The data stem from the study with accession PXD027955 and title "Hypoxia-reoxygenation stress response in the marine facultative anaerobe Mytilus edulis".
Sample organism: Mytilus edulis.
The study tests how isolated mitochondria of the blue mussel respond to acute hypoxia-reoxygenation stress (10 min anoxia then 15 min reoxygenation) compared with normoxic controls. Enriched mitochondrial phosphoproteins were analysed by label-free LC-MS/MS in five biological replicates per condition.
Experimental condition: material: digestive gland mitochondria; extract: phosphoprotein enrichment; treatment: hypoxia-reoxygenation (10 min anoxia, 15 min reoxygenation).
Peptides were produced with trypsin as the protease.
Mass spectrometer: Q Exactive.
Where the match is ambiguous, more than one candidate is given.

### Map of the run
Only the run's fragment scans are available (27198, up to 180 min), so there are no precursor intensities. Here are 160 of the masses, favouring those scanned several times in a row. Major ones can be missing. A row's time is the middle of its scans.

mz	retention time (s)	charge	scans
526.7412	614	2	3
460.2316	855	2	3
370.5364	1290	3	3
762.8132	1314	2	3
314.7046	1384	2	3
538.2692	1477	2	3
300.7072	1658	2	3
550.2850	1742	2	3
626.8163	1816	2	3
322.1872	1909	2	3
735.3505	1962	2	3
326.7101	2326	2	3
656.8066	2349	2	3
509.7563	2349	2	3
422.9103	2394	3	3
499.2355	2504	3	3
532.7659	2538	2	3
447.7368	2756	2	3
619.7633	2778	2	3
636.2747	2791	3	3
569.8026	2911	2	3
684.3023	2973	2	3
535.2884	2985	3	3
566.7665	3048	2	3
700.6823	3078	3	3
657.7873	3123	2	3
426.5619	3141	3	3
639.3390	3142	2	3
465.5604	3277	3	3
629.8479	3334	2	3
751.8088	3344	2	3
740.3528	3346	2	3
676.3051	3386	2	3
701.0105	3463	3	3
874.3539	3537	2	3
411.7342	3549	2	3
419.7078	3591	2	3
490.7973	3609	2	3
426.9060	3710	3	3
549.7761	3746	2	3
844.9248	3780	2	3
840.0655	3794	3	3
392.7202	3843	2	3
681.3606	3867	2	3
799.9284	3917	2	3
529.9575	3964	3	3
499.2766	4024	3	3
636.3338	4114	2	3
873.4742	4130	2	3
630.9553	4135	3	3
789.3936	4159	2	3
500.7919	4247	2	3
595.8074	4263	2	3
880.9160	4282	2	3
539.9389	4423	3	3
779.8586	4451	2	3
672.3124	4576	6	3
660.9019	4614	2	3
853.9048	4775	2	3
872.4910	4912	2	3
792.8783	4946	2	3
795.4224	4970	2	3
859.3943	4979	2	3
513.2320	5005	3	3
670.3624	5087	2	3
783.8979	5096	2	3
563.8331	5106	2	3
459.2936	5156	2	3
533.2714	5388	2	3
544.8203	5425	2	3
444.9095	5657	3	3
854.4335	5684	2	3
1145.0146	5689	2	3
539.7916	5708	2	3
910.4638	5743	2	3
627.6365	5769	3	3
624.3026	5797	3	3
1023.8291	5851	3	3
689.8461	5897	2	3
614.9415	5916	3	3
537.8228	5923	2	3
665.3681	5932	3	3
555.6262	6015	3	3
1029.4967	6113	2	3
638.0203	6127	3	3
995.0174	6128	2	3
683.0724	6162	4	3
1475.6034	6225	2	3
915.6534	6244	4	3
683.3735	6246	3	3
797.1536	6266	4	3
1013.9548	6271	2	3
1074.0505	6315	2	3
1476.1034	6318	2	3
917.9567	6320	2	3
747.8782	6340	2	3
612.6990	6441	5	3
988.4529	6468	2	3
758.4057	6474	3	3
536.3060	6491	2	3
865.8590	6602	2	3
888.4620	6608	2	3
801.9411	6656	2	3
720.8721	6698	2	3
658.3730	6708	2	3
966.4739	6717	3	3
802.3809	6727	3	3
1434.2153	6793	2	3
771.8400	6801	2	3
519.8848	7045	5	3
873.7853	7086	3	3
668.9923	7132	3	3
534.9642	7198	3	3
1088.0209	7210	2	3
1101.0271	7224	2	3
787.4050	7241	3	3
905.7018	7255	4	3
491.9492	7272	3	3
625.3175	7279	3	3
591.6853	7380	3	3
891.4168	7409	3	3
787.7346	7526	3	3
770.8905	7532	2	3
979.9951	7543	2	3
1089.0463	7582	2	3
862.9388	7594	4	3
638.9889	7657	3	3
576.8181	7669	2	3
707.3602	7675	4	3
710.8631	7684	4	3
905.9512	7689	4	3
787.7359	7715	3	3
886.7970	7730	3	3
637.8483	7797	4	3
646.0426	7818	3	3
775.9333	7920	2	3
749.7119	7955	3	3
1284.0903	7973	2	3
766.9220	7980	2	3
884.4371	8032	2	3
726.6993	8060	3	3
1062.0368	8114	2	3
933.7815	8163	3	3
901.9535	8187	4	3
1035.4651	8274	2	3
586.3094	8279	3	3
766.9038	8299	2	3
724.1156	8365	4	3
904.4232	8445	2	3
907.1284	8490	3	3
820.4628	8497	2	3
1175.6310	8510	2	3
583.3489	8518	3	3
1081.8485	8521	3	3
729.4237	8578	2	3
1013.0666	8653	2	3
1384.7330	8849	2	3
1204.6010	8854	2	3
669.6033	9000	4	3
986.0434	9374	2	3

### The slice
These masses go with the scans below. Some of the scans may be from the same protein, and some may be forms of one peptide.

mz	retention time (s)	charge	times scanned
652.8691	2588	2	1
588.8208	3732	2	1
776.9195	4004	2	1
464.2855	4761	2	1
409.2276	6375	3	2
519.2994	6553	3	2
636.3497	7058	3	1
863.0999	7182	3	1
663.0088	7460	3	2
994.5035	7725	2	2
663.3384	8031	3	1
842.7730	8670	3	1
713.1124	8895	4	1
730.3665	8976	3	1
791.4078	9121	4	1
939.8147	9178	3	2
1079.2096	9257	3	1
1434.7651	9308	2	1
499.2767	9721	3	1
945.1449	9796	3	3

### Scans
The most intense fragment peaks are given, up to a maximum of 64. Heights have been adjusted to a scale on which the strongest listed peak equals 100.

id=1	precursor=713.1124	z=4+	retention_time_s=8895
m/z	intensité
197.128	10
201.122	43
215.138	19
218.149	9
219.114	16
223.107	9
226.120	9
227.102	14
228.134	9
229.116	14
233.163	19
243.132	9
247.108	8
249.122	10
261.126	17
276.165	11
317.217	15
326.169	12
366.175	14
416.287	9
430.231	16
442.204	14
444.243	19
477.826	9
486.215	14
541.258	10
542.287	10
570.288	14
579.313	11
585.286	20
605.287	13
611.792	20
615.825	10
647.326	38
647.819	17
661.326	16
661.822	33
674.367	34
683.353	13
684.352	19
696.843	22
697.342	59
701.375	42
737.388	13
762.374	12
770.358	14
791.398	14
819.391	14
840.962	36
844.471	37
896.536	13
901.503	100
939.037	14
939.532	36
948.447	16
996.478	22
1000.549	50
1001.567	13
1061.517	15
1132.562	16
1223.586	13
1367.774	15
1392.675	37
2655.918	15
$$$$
Match: IM(ox)AGELDHLPEVAFYM(ox)VGGIEEVVAK
Estimated confidence: 0.90
Assignments: 218.149 -> y(2)+; 317.217 -> y(3)+; 416.287 -> y(4)+; 674.367 -> y(6)+; 844.471 -> y(8)+; 901.503 -> y(9)+; 1000.549 -> y(10)+; 261.126 -> b(2)+; 442.204 -> b(8)++; 996.478 -> b(9)+; 611.792 -> b(11)++; 661.326 -> b(12)++; 1392.675 -> b(13)+; 696.843 -> b(13)++; 201.122 -> y(2)-NH3+; 647.326 -> y(12)-NH3++; 197.128 -> b(2)-CH4SO+; 228.134 -> internal GGI; 326.169 -> internal PEV; 366.175 -> internal LDH

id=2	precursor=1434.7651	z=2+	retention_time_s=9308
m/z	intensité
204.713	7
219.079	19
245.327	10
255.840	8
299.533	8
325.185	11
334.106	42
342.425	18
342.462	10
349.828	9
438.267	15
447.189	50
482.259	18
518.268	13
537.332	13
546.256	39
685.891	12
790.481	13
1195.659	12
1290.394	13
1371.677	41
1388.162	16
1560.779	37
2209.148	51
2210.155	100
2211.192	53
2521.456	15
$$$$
Match: M(ox)ADLVIPGGILVITSPYTFLEEFTPK at M+1
Estimated confidence: 0.90
Assignments: 1371.677 -> y(11)+; 219.079 -> b(2)+; 334.106 -> b(3)+; 447.189 -> b(4)+; 546.256 -> b(5)+; 1195.659 -> b(12)+; 482.259 -> b(5)-CH4SO+; 325.185 -> internal IPGG; 438.267 -> internal PGGIL

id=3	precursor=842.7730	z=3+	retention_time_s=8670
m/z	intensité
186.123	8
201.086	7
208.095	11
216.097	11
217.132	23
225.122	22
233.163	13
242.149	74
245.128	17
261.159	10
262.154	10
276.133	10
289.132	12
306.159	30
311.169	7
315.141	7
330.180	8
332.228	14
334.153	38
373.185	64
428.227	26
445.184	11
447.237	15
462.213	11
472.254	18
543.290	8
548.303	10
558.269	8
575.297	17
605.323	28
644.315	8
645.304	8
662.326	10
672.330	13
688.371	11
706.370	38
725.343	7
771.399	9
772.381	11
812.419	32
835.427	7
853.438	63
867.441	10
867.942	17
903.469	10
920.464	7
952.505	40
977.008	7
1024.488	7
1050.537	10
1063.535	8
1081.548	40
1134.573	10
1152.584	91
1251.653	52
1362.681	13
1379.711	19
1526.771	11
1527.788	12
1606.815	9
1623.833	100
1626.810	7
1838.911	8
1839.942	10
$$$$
Match: not identified

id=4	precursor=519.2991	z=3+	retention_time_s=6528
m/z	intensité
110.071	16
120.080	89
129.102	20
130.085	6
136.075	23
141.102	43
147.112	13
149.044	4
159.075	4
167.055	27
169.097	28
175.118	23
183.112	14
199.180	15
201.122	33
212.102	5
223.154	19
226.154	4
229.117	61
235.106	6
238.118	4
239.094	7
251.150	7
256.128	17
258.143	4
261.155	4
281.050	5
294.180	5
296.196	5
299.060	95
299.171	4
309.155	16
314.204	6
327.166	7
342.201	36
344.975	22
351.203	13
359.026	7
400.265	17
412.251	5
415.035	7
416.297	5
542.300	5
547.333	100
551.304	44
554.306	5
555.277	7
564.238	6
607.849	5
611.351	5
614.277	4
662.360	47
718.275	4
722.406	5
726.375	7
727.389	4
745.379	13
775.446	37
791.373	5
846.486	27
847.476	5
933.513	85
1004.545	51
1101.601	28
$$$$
Match: LDLIPASALDFPKR
Estimated confidence: 0.99
Assignments: 175.118 -> y(1)+; 400.265 -> y(3)+; 547.333 -> y(4)+; 662.360 -> y(5)+; 775.446 -> y(6)+; 846.486 -> y(7)+; 933.513 -> y(8)+; 1004.545 -> y(9)+; 1101.601 -> y(10)+; 551.304 -> y(10)++; 607.849 -> y(11)++; 229.117 -> b(2)+; 342.201 -> b(3)+; 542.300 -> y(10)-H2O++; 201.122 -> a(2)+; 314.204 -> a(3)+; 141.102 -> internal PA-CO; 159.075 -> internal AS; 169.097 -> internal PA; 226.154 -> internal PK; 238.118 -> internal PAS-H2O; 256.128 -> internal PAS; 327.166 -> internal PASA; 555.277 -> internal PASALD; 120.080 -> immonium F

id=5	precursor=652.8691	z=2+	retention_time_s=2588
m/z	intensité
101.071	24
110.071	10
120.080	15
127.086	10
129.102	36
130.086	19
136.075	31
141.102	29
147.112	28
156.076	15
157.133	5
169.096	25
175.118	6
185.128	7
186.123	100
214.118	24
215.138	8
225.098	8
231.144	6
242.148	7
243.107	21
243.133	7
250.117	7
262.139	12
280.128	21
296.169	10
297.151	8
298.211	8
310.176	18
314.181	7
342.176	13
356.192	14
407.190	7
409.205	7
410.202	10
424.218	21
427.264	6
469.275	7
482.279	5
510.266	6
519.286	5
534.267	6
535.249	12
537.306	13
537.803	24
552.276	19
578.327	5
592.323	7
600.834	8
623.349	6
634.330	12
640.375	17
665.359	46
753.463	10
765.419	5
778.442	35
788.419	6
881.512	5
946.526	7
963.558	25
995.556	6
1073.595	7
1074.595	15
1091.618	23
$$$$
Match: NVQK(cam)ILQNYK
Estimated confidence: 0.90
Assignments: 147.112 -> y(1)+; 310.176 -> y(2)+; 424.218 -> y(3)+; 552.276 -> y(4)+; 665.359 -> y(5)+; 778.442 -> y(6)+; 963.558 -> y(7)+; 482.279 -> y(7)++; 1091.618 -> y(8)+; 214.118 -> b(2)+; 342.176 -> b(3)+; 640.375 -> b(5)+; 753.463 -> b(6)+; 881.512 -> b(7)+; 995.556 -> b(8)+; 129.102 -> y(1)-H2O+; 130.086 -> y(1)-NH3+; 407.190 -> y(3)-NH3+; 534.267 -> y(4)-H2O+; 535.249 -> y(4)-NH3+; 946.526 -> y(7)-NH3+; 1074.595 -> y(8)-NH3+; 537.803 -> y(8)-NH3++; 510.266 -> b(4)-NH3+; 623.349 -> b(5)-NH3+; 186.123 -> a(2)+; 314.181 -> a(3)+; 242.148 -> internal LQ; 243.107 -> internal QN; 356.192 -> internal LQN; 427.264 -> internal QK(cam)I; 469.275 -> internal ILQN; 101.071 -> immonium Q; 136.075 -> immonium Y

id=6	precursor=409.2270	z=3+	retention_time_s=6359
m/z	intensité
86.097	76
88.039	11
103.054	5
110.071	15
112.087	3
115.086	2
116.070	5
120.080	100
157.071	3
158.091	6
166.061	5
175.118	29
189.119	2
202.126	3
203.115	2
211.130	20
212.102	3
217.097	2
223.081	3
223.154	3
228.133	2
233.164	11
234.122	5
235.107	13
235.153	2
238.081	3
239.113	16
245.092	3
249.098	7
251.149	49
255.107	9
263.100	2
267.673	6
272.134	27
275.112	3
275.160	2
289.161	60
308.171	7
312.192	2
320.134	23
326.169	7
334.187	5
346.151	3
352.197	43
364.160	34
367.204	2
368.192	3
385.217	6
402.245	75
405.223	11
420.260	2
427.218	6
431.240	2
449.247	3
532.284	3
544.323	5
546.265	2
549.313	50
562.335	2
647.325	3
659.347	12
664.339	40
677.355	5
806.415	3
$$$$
Match: LHTPLDFLNR
Estimated confidence: 0.99
Assignments: 175.118 -> y(1)+; 289.161 -> y(2)+; 402.245 -> y(3)+; 549.313 -> y(4)+; 275.160 -> y(4)++; 664.339 -> y(5)+; 251.149 -> b(2)+; 352.197 -> b(3)+; 449.247 -> b(4)+; 562.335 -> b(5)+; 677.355 -> b(6)+; 158.091 -> y(1)-NH3+; 272.134 -> y(2)-NH3+; 385.217 -> y(3)-NH3+; 532.284 -> y(4)-NH3+; 334.187 -> b(3)-H2O+; 431.240 -> b(4)-H2O+; 544.323 -> b(5)-H2O+; 659.347 -> b(6)-H2O+; 806.415 -> b(7)-H2O+; 223.154 -> a(2)+; 228.133 -> internal LN; 235.107 -> internal DF-CO; 239.113 -> internal HT; 263.100 -> internal DF; 312.192 -> internal TPL; 326.169 -> internal PLD; 427.218 -> internal TPLD; 86.097 -> immonium L/I; 88.039 -> immonium D; 110.071 -> immonium H; 112.087 -> immonium R-NH3; 120.080 -> immonium F

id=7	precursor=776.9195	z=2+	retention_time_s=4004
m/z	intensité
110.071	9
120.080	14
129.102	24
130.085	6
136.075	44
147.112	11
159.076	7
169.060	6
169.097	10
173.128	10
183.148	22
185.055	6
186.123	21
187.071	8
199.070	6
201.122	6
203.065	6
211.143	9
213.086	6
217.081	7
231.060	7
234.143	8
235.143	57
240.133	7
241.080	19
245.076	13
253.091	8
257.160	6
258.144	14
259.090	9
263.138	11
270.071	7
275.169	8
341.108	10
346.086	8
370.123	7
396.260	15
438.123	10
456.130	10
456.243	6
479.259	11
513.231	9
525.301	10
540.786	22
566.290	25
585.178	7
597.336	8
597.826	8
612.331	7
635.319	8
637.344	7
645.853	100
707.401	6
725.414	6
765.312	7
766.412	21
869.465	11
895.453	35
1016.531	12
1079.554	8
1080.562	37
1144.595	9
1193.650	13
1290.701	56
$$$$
Match: YVPLK(cam)ESISGFQK
Estimated confidence: 0.75
Assignments: 147.112 -> y(1)+; 275.169 -> y(2)+; 479.259 -> y(4)+; 566.290 -> y(5)+; 766.412 -> y(7)+; 895.453 -> y(8)+; 1080.562 -> y(9)+; 540.786 -> y(9)++; 1193.650 -> y(10)+; 1290.701 -> y(11)+; 645.853 -> y(11)++; 263.138 -> b(2)+; 129.102 -> y(1)-H2O+; 130.085 -> y(1)-NH3+; 257.160 -> y(2)-H2O+; 258.144 -> y(2)-NH3+; 637.344 -> y(11)-NH3++; 235.143 -> a(2)+; 173.128 -> internal SI-CO; 183.148 -> internal PL-CO; 199.070 -> internal ES-H2O; 201.122 -> internal SI; 211.143 -> internal PL; 217.081 -> internal ES; 396.260 -> internal PLK(cam); 525.301 -> internal PLK(cam)E; 612.331 -> internal PLK(cam)ES; 725.414 -> internal PLK(cam)ESI; 120.080 -> immonium F; 136.075 -> immonium Y

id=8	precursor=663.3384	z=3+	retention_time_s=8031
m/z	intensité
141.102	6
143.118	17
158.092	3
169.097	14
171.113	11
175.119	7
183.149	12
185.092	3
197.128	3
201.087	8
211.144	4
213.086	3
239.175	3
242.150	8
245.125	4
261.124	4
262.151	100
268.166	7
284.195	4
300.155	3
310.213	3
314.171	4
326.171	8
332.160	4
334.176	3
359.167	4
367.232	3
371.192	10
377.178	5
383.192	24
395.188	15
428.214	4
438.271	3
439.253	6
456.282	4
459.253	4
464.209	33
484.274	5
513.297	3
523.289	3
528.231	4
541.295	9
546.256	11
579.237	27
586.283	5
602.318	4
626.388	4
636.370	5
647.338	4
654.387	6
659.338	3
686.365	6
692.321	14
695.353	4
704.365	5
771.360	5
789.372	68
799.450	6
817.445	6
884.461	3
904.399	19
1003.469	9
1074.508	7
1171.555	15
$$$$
Match: GIAELGIYPAVDPLDSN(deam)SR
Estimated confidence: 0.99
Assignments: 175.119 -> y(1)+; 262.151 -> y(2)+; 377.178 -> y(3)+; 464.209 -> y(4)+; 579.237 -> y(5)+; 692.321 -> y(6)+; 789.372 -> y(7)+; 395.188 -> y(7)++; 904.399 -> y(8)+; 1003.469 -> y(9)+; 1074.508 -> y(10)+; 1171.555 -> y(11)+; 586.283 -> y(11)++; 171.113 -> b(2)+; 242.150 -> b(3)+; 371.192 -> b(4)+; 484.274 -> b(5)+; 541.295 -> b(6)+; 654.387 -> b(7)+; 817.445 -> b(8)+; 158.092 -> y(1)-NH3+; 245.125 -> y(2)-NH3+; 359.167 -> y(3)-H2O+; 771.360 -> y(7)-H2O+; 523.289 -> b(6)-H2O+; 636.370 -> b(7)-H2O+; 143.118 -> a(2)+; 456.282 -> a(5)+; 626.388 -> a(7)+; 141.102 -> internal PA-CO; 169.097 -> internal PA; 183.149 -> internal PL-CO; 185.092 -> internal DP-CO; 201.087 -> internal AE; 211.144 -> internal PL; 213.086 -> internal DP; 261.124 -> internal YP; 268.166 -> internal PAV; 284.195 -> internal LGI; 300.155 -> internal ELG; 314.171 -> internal IAE; 326.171 -> internal DPL; 332.160 -> internal YPA; 334.176 -> internal GIY; 383.192 -> internal PAVD; 528.231 -> internal PLDSN(deam)

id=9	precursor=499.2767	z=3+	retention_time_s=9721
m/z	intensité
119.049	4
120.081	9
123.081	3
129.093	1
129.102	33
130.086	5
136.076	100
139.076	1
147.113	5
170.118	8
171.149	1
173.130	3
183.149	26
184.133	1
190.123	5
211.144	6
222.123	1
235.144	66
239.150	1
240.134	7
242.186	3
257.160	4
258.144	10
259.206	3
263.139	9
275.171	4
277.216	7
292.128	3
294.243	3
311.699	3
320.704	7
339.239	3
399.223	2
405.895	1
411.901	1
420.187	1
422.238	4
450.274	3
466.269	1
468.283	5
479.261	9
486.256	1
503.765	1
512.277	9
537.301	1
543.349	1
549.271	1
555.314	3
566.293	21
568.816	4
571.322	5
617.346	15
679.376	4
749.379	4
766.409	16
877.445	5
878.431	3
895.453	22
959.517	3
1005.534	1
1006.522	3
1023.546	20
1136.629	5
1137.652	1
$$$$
Match: YVPLKESISGFQK
Estimated confidence: 0.99
Assignments: 147.113 -> y(1)+; 275.171 -> y(2)+; 422.238 -> y(3)+; 479.261 -> y(4)+; 240.134 -> y(4)++; 566.293 -> y(5)+; 679.376 -> y(6)+; 766.409 -> y(7)+; 895.453 -> y(8)+; 1023.546 -> y(9)+; 512.277 -> y(9)++; 1136.629 -> y(10)+; 568.816 -> y(10)++; 617.346 -> y(11)++; 411.901 -> y(11)+++; 263.139 -> b(2)+; 129.102 -> y(1)-H2O+; 130.086 -> y(1)-NH3+; 257.160 -> y(2)-H2O+; 258.144 -> y(2)-NH3+; 549.271 -> y(5)-NH3+; 749.379 -> y(7)-NH3+; 877.445 -> y(8)-H2O+; 878.431 -> y(8)-NH3+; 1005.534 -> y(9)-H2O+; 1006.522 -> y(9)-NH3+; 503.765 -> y(9)-NH3++; 235.144 -> a(2)+; 183.149 -> internal PL-CO; 211.144 -> internal PL; 242.186 -> internal LK; 292.128 -> internal SGF; 339.239 -> internal PLK; 420.187 -> internal SGFQ; 468.283 -> internal PLKE; 555.314 -> internal PLKES; 120.081 -> immonium F; 136.076 -> immonium Y

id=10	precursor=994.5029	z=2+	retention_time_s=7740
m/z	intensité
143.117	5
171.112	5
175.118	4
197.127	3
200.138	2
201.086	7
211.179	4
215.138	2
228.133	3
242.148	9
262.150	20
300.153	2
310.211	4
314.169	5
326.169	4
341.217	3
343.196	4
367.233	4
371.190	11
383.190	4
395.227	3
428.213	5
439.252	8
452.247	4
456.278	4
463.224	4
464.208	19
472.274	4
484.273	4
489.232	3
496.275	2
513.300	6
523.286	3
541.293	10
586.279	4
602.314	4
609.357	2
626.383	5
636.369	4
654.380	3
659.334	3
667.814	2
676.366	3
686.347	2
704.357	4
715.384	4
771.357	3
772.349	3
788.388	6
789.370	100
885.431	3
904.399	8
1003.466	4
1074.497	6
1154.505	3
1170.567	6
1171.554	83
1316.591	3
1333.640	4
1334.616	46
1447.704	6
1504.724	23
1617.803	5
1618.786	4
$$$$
The same neutral mass as scan 8, at another charge, but 5 min earlier. Recurring here: that scan's y(2)+, y(4)+, y(7)+, y(8)+, y(9)+, y(10)+, y(11)+ and y(11)++.
Match: GIAELGIYPAVDPLDSN(deam)SR
Estimated confidence: 0.98
Assignments: 175.118 -> y(1)+; 262.150 -> y(2)+; 464.208 -> y(4)+; 789.370 -> y(7)+; 904.399 -> y(8)+; 1003.466 -> y(9)+; 1074.497 -> y(10)+; 1171.554 -> y(11)+; 586.279 -> y(11)++; 1334.616 -> y(12)+; 667.814 -> y(12)++; 1447.704 -> y(13)+; 1504.724 -> y(14)+; 1617.803 -> y(15)+; 171.112 -> b(2)+; 242.148 -> b(3)+; 371.190 -> b(4)+; 484.273 -> b(5)+; 541.293 -> b(6)+; 654.380 -> b(7)+; 771.357 -> y(7)-H2O+; 772.349 -> y(7)-NH3+; 523.286 -> b(6)-H2O+; 636.369 -> b(7)-H2O+; 143.117 -> a(2)+; 343.196 -> a(4)+; 456.278 -> a(5)+; 513.300 -> a(6)+; 626.383 -> a(7)+; 201.086 -> internal AE; 300.153 -> internal ELG; 314.169 -> internal IAE; 326.169 -> internal DPL; 383.190 -> internal PAVD

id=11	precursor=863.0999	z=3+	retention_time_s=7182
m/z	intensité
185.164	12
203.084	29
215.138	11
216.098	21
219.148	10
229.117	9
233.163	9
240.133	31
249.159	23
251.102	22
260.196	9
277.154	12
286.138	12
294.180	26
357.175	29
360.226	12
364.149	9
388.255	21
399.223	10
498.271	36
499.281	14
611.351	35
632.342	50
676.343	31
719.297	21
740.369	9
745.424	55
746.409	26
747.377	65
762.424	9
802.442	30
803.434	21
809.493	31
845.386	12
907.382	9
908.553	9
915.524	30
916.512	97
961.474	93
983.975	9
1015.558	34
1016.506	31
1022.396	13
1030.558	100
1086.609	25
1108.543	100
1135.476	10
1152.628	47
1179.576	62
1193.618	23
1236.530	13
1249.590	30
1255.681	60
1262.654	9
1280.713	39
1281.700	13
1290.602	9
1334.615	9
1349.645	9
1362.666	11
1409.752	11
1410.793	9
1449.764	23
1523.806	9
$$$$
Match: KFQEVIGIDYSQAFVDAC(cam)QQLK
Estimated confidence: 0.99
Assignments: 260.196 -> y(2)+; 388.255 -> y(3)+; 676.343 -> y(5)+; 747.377 -> y(6)+; 961.474 -> y(8)+; 1108.543 -> y(9)+; 1179.576 -> y(10)+; 632.342 -> b(5)+; 745.424 -> b(6)+; 802.442 -> b(7)+; 915.524 -> b(8)+; 1030.558 -> b(9)+; 1193.618 -> b(10)+; 740.369 -> b(13)++; 499.281 -> y(4)-NH3+; 845.386 -> y(7)-NH3+; 1290.602 -> y(11)-NH3+; 1262.654 -> b(11)-H2O+; 216.098 -> internal SQ; 229.117 -> internal EV; 251.102 -> internal YS; 286.138 -> internal GID; 357.175 -> internal QEV; 399.223 -> internal EVIG
Apparently also in the isolation window: IYTDFAVGLDSAIVNK, 2+, precursor 863.46. Ions: 277.154 -> b(2)+; 360.226 -> y(3)+; 916.512 -> y(9)+; 1086.609 -> y(11)+; 1449.764 -> y(14)+

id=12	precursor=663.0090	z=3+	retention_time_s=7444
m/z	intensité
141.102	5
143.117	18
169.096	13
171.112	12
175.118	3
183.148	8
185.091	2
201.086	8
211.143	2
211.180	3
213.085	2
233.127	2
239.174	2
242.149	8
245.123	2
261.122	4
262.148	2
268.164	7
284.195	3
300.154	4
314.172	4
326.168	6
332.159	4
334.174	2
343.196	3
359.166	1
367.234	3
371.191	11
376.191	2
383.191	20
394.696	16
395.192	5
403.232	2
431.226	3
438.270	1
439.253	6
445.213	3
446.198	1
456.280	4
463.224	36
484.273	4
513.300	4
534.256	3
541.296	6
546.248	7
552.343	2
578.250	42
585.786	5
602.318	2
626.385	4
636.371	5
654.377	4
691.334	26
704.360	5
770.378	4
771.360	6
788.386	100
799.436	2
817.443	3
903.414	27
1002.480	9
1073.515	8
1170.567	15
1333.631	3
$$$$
Compared with scan 10, this peptide measures about 0.99 Da lighter. The peaks in common include scan 10's b(2)+, b(3)+, b(4)+, b(5)+, b(6)+, b(7)+, y(1)+ and y(2)+. Moved by the same mass: that scan's y(4)+ to 463.224, y(7)+ to 788.386, y(8)+ to 903.414, y(9)+ to 1002.480, y(10)+ to 1073.515.
Match: GIAELGIYPAVDPLDSNSR
Estimated confidence: 0.99
Assignments: 175.118 -> y(1)+; 262.148 -> y(2)+; 376.191 -> y(3)+; 463.224 -> y(4)+; 578.250 -> y(5)+; 691.334 -> y(6)+; 788.386 -> y(7)+; 394.696 -> y(7)++; 903.414 -> y(8)+; 1002.480 -> y(9)+; 1073.515 -> y(10)+; 1170.567 -> y(11)+; 585.786 -> y(11)++; 1333.631 -> y(12)+; 171.112 -> b(2)+; 242.149 -> b(3)+; 371.191 -> b(4)+; 484.273 -> b(5)+; 541.296 -> b(6)+; 654.377 -> b(7)+; 817.443 -> b(8)+; 245.123 -> y(2)-NH3+; 359.166 -> y(3)-NH3+; 445.213 -> y(4)-H2O+; 446.198 -> y(4)-NH3+; 770.378 -> y(7)-H2O+; 771.360 -> y(7)-NH3+; 636.371 -> b(7)-H2O+; 799.436 -> b(8)-H2O+; 143.117 -> a(2)+; 343.196 -> a(4)+; 456.280 -> a(5)+; 513.300 -> a(6)+; 626.385 -> a(7)+; 141.102 -> internal PA-CO; 169.096 -> internal PA; 183.148 -> internal PL-CO; 185.091 -> internal DP-CO; 201.086 -> internal AE; 211.143 -> internal PL; 213.085 -> internal DP; 233.127 -> internal YP-CO; 261.122 -> internal YP; 268.164 -> internal PAV; 284.195 -> internal LGI; 300.154 -> internal ELG; 314.172 -> internal IAE; 326.168 -> internal DPL; 332.159 -> internal YPA; 334.174 -> internal GIY; 383.191 -> internal PAVD; 431.226 -> internal GIYP

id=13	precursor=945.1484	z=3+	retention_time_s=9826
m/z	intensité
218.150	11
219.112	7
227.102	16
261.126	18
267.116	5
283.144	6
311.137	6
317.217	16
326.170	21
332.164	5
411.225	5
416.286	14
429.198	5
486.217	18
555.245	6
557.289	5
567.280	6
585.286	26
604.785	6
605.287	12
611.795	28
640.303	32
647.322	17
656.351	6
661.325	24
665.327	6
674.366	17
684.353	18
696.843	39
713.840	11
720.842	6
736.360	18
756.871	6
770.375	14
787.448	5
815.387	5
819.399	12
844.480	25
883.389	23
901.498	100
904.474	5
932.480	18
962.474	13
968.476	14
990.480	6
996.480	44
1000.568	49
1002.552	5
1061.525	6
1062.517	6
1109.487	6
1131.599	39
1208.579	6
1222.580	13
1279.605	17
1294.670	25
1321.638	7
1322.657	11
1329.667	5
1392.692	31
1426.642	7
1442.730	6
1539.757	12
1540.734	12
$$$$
Relative to scan 1, this peptide measures about 16.00 Da lighter. Recurring here: that scan's b(13)++, y(2)+, y(3)+, y(4)+, y(6)+, y(8)+, y(9)+ and y(10)+.
Match: IM(ox)AGELDHLPEVAFYMVGGIEEVVAK
Estimated confidence: 0.90
Assignments: 218.150 -> y(2)+; 317.217 -> y(3)+; 416.286 -> y(4)+; 674.366 -> y(6)+; 787.448 -> y(7)+; 844.480 -> y(8)+; 901.498 -> y(9)+; 1000.568 -> y(10)+; 1131.599 -> y(11)+; 1294.670 -> y(12)+; 261.126 -> b(2)+; 332.164 -> b(3)+; 883.389 -> b(8)+; 996.480 -> b(9)+; 1222.580 -> b(11)+; 611.795 -> b(11)++; 1321.638 -> b(12)+; 661.325 -> b(12)++; 1392.692 -> b(13)+; 696.843 -> b(13)++; 1539.757 -> b(14)+; 770.375 -> b(14)++; 656.351 -> y(6)-H2O+; 819.399 -> b(8)-CH4SO+; 932.480 -> b(9)-CH4SO+; 219.112 -> internal AF; 227.102 -> internal PE; 283.144 -> internal FY-CO; 311.137 -> internal FY; 326.170 -> internal PEV; 429.198 -> internal GIEE

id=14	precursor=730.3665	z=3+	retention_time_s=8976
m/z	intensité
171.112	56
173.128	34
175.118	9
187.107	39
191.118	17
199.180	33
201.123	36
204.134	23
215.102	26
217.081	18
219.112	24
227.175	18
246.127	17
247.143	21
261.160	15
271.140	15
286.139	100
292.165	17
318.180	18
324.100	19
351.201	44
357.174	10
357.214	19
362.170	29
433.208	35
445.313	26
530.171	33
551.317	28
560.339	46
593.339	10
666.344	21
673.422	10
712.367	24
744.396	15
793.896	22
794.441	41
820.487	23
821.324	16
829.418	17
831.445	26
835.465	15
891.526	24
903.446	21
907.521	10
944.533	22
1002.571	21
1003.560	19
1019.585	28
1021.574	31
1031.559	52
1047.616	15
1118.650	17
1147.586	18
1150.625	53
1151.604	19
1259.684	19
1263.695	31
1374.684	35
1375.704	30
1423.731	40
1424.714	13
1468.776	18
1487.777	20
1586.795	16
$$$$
Match: AVDVFAYC(cam)IENIKDSIFGK
Estimated confidence: 0.99
Assignments: 204.134 -> y(2)+; 351.201 -> y(3)+; 551.317 -> y(5)+; 666.344 -> y(6)+; 794.441 -> y(7)+; 907.521 -> y(8)+; 1021.574 -> y(9)+; 1150.625 -> y(10)+; 1263.695 -> y(11)+; 1423.731 -> y(12)+; 712.367 -> y(12)++; 1586.795 -> y(13)+; 793.896 -> y(13)++; 829.418 -> y(14)++; 171.112 -> b(2)+; 286.139 -> b(3)+; 187.107 -> y(2)-NH3+; 1003.560 -> y(9)-H2O+; 318.180 -> internal VFA; 357.174 -> internal IEN; 357.214 -> internal IKD; 362.170 -> internal DVF; 433.208 -> internal DVFA

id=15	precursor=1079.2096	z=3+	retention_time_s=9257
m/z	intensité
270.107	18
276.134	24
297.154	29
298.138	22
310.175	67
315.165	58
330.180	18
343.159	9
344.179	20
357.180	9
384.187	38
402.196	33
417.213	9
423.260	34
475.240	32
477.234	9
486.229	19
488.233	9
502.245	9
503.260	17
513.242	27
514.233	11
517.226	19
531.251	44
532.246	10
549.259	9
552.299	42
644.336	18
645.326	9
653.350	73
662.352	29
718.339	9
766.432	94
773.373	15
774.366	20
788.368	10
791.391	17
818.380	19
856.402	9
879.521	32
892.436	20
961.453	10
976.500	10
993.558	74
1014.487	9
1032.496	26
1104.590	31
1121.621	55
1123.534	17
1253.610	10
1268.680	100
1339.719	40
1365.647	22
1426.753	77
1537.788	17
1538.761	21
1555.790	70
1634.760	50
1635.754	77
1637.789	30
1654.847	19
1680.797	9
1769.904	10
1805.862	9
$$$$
Match: NSLSFIETSALDSTNVESAFQNILTEIYK at M+1
Estimated confidence: 0.95
Assignments: 310.175 -> y(2)+; 423.260 -> y(3)+; 552.299 -> y(4)+; 653.350 -> y(5)+; 766.432 -> y(6)+; 879.521 -> y(7)+; 993.558 -> y(8)+; 1121.621 -> y(9)+; 1268.680 -> y(10)+; 1339.719 -> y(11)+; 1426.753 -> y(12)+; 1555.790 -> y(13)+; 1654.847 -> y(14)+; 315.165 -> b(3)+; 402.196 -> b(4)+; 549.259 -> b(5)+; 662.352 -> b(6)+; 791.391 -> b(7)+; 892.436 -> b(8)+; 1365.647 -> b(13)+; 1104.590 -> y(9)-NH3+; 1537.788 -> y(13)-H2O+; 1538.761 -> y(13)-NH3+; 297.154 -> b(3)-H2O+; 298.138 -> b(3)-NH3+; 384.187 -> b(4)-H2O+; 531.251 -> b(5)-H2O+; 532.246 -> b(5)-NH3+; 644.336 -> b(6)-H2O+; 645.326 -> b(6)-NH3+; 773.373 -> b(7)-H2O+; 774.366 -> b(7)-NH3+; 961.453 -> b(9)-H2O+; 1032.496 -> b(10)-H2O+; 276.134 -> internal FQ; 343.159 -> internal NVE; 344.179 -> internal IET; 477.234 -> internal SFIE; 503.260 -> internal FQNI

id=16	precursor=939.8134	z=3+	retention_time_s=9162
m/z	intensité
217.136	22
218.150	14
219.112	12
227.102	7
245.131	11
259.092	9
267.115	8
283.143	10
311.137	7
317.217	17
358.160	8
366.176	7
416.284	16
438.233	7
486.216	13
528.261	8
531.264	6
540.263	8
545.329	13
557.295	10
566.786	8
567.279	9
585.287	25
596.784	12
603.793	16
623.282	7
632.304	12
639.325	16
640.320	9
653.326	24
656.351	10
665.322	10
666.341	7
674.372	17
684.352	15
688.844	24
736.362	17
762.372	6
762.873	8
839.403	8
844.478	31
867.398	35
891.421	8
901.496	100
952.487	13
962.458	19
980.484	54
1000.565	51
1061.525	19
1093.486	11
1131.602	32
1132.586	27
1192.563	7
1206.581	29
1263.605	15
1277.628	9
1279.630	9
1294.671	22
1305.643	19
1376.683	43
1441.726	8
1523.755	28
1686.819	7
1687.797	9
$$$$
Relative to scan 13, the neutral mass is about 16.01 Da lighter. Shared peaks include scan 13's y(3)+, y(4)+, y(6)+, y(8)+, y(9)+, y(10)+, y(11)+ and y(12)+. Shifted by that mass, divided by the ion's charge: scan 13's b(8)+ to 867.398, b(9)+ to 980.484, b(11)+ to 1206.581, b(11)++ to 603.793, b(12)+ to 1305.643.
Match: IMAGELDHLPEVAFYMVGGIEEVVAK
Estimated confidence: 0.99
Assignments: 218.150 -> y(2)+; 317.217 -> y(3)+; 416.284 -> y(4)+; 545.329 -> y(5)+; 674.372 -> y(6)+; 844.478 -> y(8)+; 901.496 -> y(9)+; 1000.565 -> y(10)+; 1131.602 -> y(11)+; 1294.671 -> y(12)+; 1441.726 -> y(13)+; 245.131 -> b(2)+; 867.398 -> b(8)+; 980.484 -> b(9)+; 1206.581 -> b(11)+; 603.793 -> b(11)++; 1305.643 -> b(12)+; 653.326 -> b(12)++; 1376.683 -> b(13)+; 688.844 -> b(13)++; 1523.755 -> b(14)+; 762.372 -> b(14)++; 1686.819 -> b(15)+; 656.351 -> y(6)-H2O+; 557.295 -> y(11)-H2O++; 1277.628 -> y(12)-NH3+; 639.325 -> y(12)-NH3++; 1192.563 -> b(22)-H2O++; 217.136 -> a(2)+; 839.403 -> a(8)+; 952.487 -> a(9)+; 219.112 -> internal AF; 227.102 -> internal PE; 259.092 -> internal EE; 283.143 -> internal FY-CO; 311.137 -> internal FY; 358.160 -> internal ELD; 366.176 -> internal LDH; 762.873 -> b(14)++ M+1

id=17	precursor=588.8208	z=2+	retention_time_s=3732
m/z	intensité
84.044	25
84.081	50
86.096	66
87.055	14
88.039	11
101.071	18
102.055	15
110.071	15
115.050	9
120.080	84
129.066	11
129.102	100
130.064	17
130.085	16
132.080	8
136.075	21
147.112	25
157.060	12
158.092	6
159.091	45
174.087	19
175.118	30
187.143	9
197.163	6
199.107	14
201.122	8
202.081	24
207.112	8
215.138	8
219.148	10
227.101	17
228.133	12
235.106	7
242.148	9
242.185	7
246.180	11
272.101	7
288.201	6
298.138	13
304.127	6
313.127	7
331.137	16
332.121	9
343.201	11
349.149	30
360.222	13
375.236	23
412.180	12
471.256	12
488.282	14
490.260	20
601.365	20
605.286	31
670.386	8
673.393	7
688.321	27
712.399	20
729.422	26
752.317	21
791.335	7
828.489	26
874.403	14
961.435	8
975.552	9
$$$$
Match: NSFVQLQNVK
Estimated confidence: 0.99
Assignments: 147.112 -> y(1)+; 246.180 -> y(2)+; 360.222 -> y(3)+; 488.282 -> y(4)+; 601.365 -> y(5)+; 729.422 -> y(6)+; 828.489 -> y(7)+; 975.552 -> y(8)+; 202.081 -> b(2)+; 349.149 -> b(3)+; 129.102 -> y(1)-H2O+; 130.085 -> y(1)-NH3+; 471.256 -> y(4)-NH3+; 712.399 -> y(6)-NH3+; 331.137 -> b(3)-H2O+; 332.121 -> b(3)-NH3+; 87.055 -> a(1)+; 174.087 -> a(2)+; 84.044 -> immonium Q-NH3; 84.081 -> immonium K-NH3; 86.096 -> immonium L/I; 101.071 -> immonium Q; 120.080 -> immonium F

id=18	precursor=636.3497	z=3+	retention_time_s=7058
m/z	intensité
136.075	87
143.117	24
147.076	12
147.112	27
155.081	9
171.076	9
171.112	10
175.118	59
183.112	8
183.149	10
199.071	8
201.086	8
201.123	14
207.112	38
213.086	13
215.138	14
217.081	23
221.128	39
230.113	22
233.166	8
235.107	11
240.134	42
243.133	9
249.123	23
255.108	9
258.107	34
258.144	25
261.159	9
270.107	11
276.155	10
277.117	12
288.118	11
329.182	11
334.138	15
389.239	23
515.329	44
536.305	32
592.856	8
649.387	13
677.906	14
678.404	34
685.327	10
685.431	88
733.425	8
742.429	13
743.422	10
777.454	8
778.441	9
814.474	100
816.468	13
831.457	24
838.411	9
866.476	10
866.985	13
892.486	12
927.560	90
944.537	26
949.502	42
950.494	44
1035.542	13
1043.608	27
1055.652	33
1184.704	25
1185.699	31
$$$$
Match: SSTFEGLEKLEGINLIR at M+1
Estimated confidence: 0.99
Assignments: 175.118 -> y(1)+; 515.329 -> y(4)+; 685.431 -> y(6)+; 814.474 -> y(7)+; 927.560 -> y(8)+; 1055.652 -> y(9)+; 1184.704 -> y(10)+; 592.856 -> y(10)++; 649.387 -> y(11)++; 677.906 -> y(12)++; 742.429 -> y(13)++; 866.476 -> b(16)++; 733.425 -> y(13)-H2O++; 258.107 -> b(3)-H2O+; 147.076 -> a(2)+; 334.138 -> internal FEG; 678.404 -> y(12)++ M+1; 1185.699 -> y(10)+ M+1

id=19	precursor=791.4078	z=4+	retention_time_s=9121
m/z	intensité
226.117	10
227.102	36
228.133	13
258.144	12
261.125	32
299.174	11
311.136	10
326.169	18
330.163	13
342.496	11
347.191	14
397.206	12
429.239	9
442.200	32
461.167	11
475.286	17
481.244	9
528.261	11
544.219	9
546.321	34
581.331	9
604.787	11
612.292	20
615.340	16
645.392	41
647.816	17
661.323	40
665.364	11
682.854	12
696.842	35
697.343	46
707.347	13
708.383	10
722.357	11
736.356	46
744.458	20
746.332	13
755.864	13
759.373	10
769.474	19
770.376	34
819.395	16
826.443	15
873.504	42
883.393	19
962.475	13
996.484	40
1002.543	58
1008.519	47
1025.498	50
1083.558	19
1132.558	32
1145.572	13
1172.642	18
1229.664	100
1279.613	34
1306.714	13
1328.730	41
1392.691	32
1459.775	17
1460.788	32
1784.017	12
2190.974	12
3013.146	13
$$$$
Match: IM(ox)AGELDHLPEVAFYMVGGIEEVVAKAEK at M+1
Estimated confidence: 0.99
Assignments: 347.191 -> y(3)+; 475.286 -> y(4)+; 546.321 -> y(5)+; 645.392 -> y(6)+; 744.458 -> y(7)+; 873.504 -> y(8)+; 1002.543 -> y(9)+; 1172.642 -> y(11)+; 1229.664 -> y(12)+; 615.340 -> y(12)++; 1328.730 -> y(13)+; 1459.775 -> y(14)+; 1083.558 -> y(20)++; 261.125 -> b(2)+; 746.332 -> b(7)+; 883.393 -> b(8)+; 442.200 -> b(8)++; 996.484 -> b(9)+; 661.323 -> b(12)++; 1392.691 -> b(13)+; 696.842 -> b(13)++; 770.376 -> b(14)++; 258.144 -> y(2)-H2O+; 330.163 -> y(3)-NH3+; 819.395 -> b(8)-CH4SO+; 227.102 -> internal PE; 228.133 -> internal GGI; 311.136 -> internal FY; 326.169 -> internal PEV; 397.206 -> internal PEVA; 481.244 -> internal VAFY; 697.343 -> b(13)++ M+1; 1460.788 -> y(14)+ M+1

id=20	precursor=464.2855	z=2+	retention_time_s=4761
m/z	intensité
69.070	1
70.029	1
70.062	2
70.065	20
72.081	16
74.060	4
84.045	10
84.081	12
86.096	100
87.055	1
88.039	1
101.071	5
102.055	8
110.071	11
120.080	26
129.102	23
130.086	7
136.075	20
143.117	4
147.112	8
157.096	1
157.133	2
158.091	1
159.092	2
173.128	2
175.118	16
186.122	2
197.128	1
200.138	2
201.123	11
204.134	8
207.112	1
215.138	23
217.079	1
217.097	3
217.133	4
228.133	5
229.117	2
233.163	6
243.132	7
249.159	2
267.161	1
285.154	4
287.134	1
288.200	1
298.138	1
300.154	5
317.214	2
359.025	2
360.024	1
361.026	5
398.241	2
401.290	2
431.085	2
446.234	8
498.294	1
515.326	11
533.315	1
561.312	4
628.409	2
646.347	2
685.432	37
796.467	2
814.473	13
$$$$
Match: LEGINLIR
Estimated confidence: 0.98
Assignments: 175.118 -> y(1)+; 288.200 -> y(2)+; 401.290 -> y(3)+; 515.326 -> y(4)+; 628.409 -> y(5)+; 685.432 -> y(6)+; 814.473 -> y(7)+; 243.132 -> b(2)+; 300.154 -> b(3)+; 158.091 -> y(1)-NH3+; 498.294 -> y(4)-NH3+; 796.467 -> y(7)-H2O+; 215.138 -> a(2)+; 200.138 -> internal IN-CO; 228.133 -> internal IN; 285.154 -> internal GIN; 84.045 -> immonium E-H2O; 86.096 -> immonium L/I; 87.055 -> immonium N; 102.055 -> immonium E

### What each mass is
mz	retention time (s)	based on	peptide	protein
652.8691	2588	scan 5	NVQK(cam)ILQNYK	ATP synthase subunit beta (A0A8S3S6H1)
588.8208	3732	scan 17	NSFVQLQNVK	TIR domain-containing protein (A0A8S3UYS8)
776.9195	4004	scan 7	YVPLK(cam)ESISGFQK (uncertain)	ATP synthase subunit beta (A0A8S3S6H1), if the peptide is right
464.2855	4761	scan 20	LEGINLIR	TIR domain-containing protein (A0A8S3UYS8)
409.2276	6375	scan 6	LHTPLDFLNR	Potassium channel subfamily K member 9,Potassium channel subfamily K member 10,Potassium channel subfamily K member 16 (A0A8S3RDV3)
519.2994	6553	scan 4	LDLIPASALDFPKR	Potassium channel subfamily K member 9,Potassium channel subfamily K member 10,Potassium channel subfamily K member 16 (A0A8S3RDV3)
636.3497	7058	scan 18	SSTFEGLEKLEGINLIR at M+1	TIR domain-containing protein (A0A8S3UYS8)
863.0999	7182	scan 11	KFQEVIGIDYSQAFVDAC(cam)QQLK	Potassium channel subfamily K member 9,Potassium channel subfamily K member 10,Potassium channel subfamily K member 16 (A0A8S3RDV3)
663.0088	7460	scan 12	GIAELGIYPAVDPLDSNSR	ATP synthase subunit beta (A0A8S3S6H1)
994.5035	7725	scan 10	GIAELGIYPAVDPLDSN(deam)SR	ATP synthase subunit beta (A0A8S3S6H1)
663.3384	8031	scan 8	GIAELGIYPAVDPLDSN(deam)SR	ATP synthase subunit beta (A0A8S3S6H1)
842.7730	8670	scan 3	unassigned	-
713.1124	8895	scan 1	IM(ox)AGELDHLPEVAFYM(ox)VGGIEEVVAK	ATP synthase subunit beta (A0A8S3S6H1)
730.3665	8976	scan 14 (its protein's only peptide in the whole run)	AVDVFAYC(cam)IENIKDSIFGK	PH domain-containing protein (A0A8S3QJW6) (rests on one peptide)
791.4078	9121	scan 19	IM(ox)AGELDHLPEVAFYMVGGIEEVVAKAEK at M+1	ATP synthase subunit beta (A0A8S3S6H1)
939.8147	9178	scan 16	IMAGELDHLPEVAFYMVGGIEEVVAK	ATP synthase subunit beta (A0A8S3S6H1)
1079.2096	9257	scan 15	NSLSFIETSALDSTNVESAFQNILTEIYK at M+1	RAB11A (A0A8S3TE39)
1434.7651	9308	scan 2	M(ox)ADLVIPGGILVITSPYTFLEEFTPK at M+1	Potassium channel subfamily K member 9,Potassium channel subfamily K member 10,Potassium channel subfamily K member 16 (A0A8S3RDV3)
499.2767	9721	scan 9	YVPLKESISGFQK	ATP synthase subunit beta (A0A8S3S6H1)
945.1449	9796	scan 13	IM(ox)AGELDHLPEVAFYMVGGIEEVVAK	ATP synthase subunit beta (A0A8S3S6H1)

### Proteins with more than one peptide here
- Scans 1, 5, 8, 9, 10, 12, 13, 16 and 19: 5 peptides of ATP synthase subunit beta (MEDL_31158, A0A8S3S6H1). These scans cover residues 366-384, 401-410 and 459-500 of its 506 residues. Scan 7 may belong here too.
- Scans 2, 4, 6 and 11: 4 peptides of Potassium channel subfamily K member 9,Potassium channel subfamily K member 10,Potassium channel subfamily K member 16 (MEDL_19329, A0A8S3RDV3). These scans cover residues 67-80, 118-139 and 200-235 of its 568 residues.
- Scans 17, 18 and 20: 3 peptides of TIR domain-containing protein (MEDL_62846, A0A8S3UYS8). These scans cover residues 669-685 and 967-976 of its 1409 residues.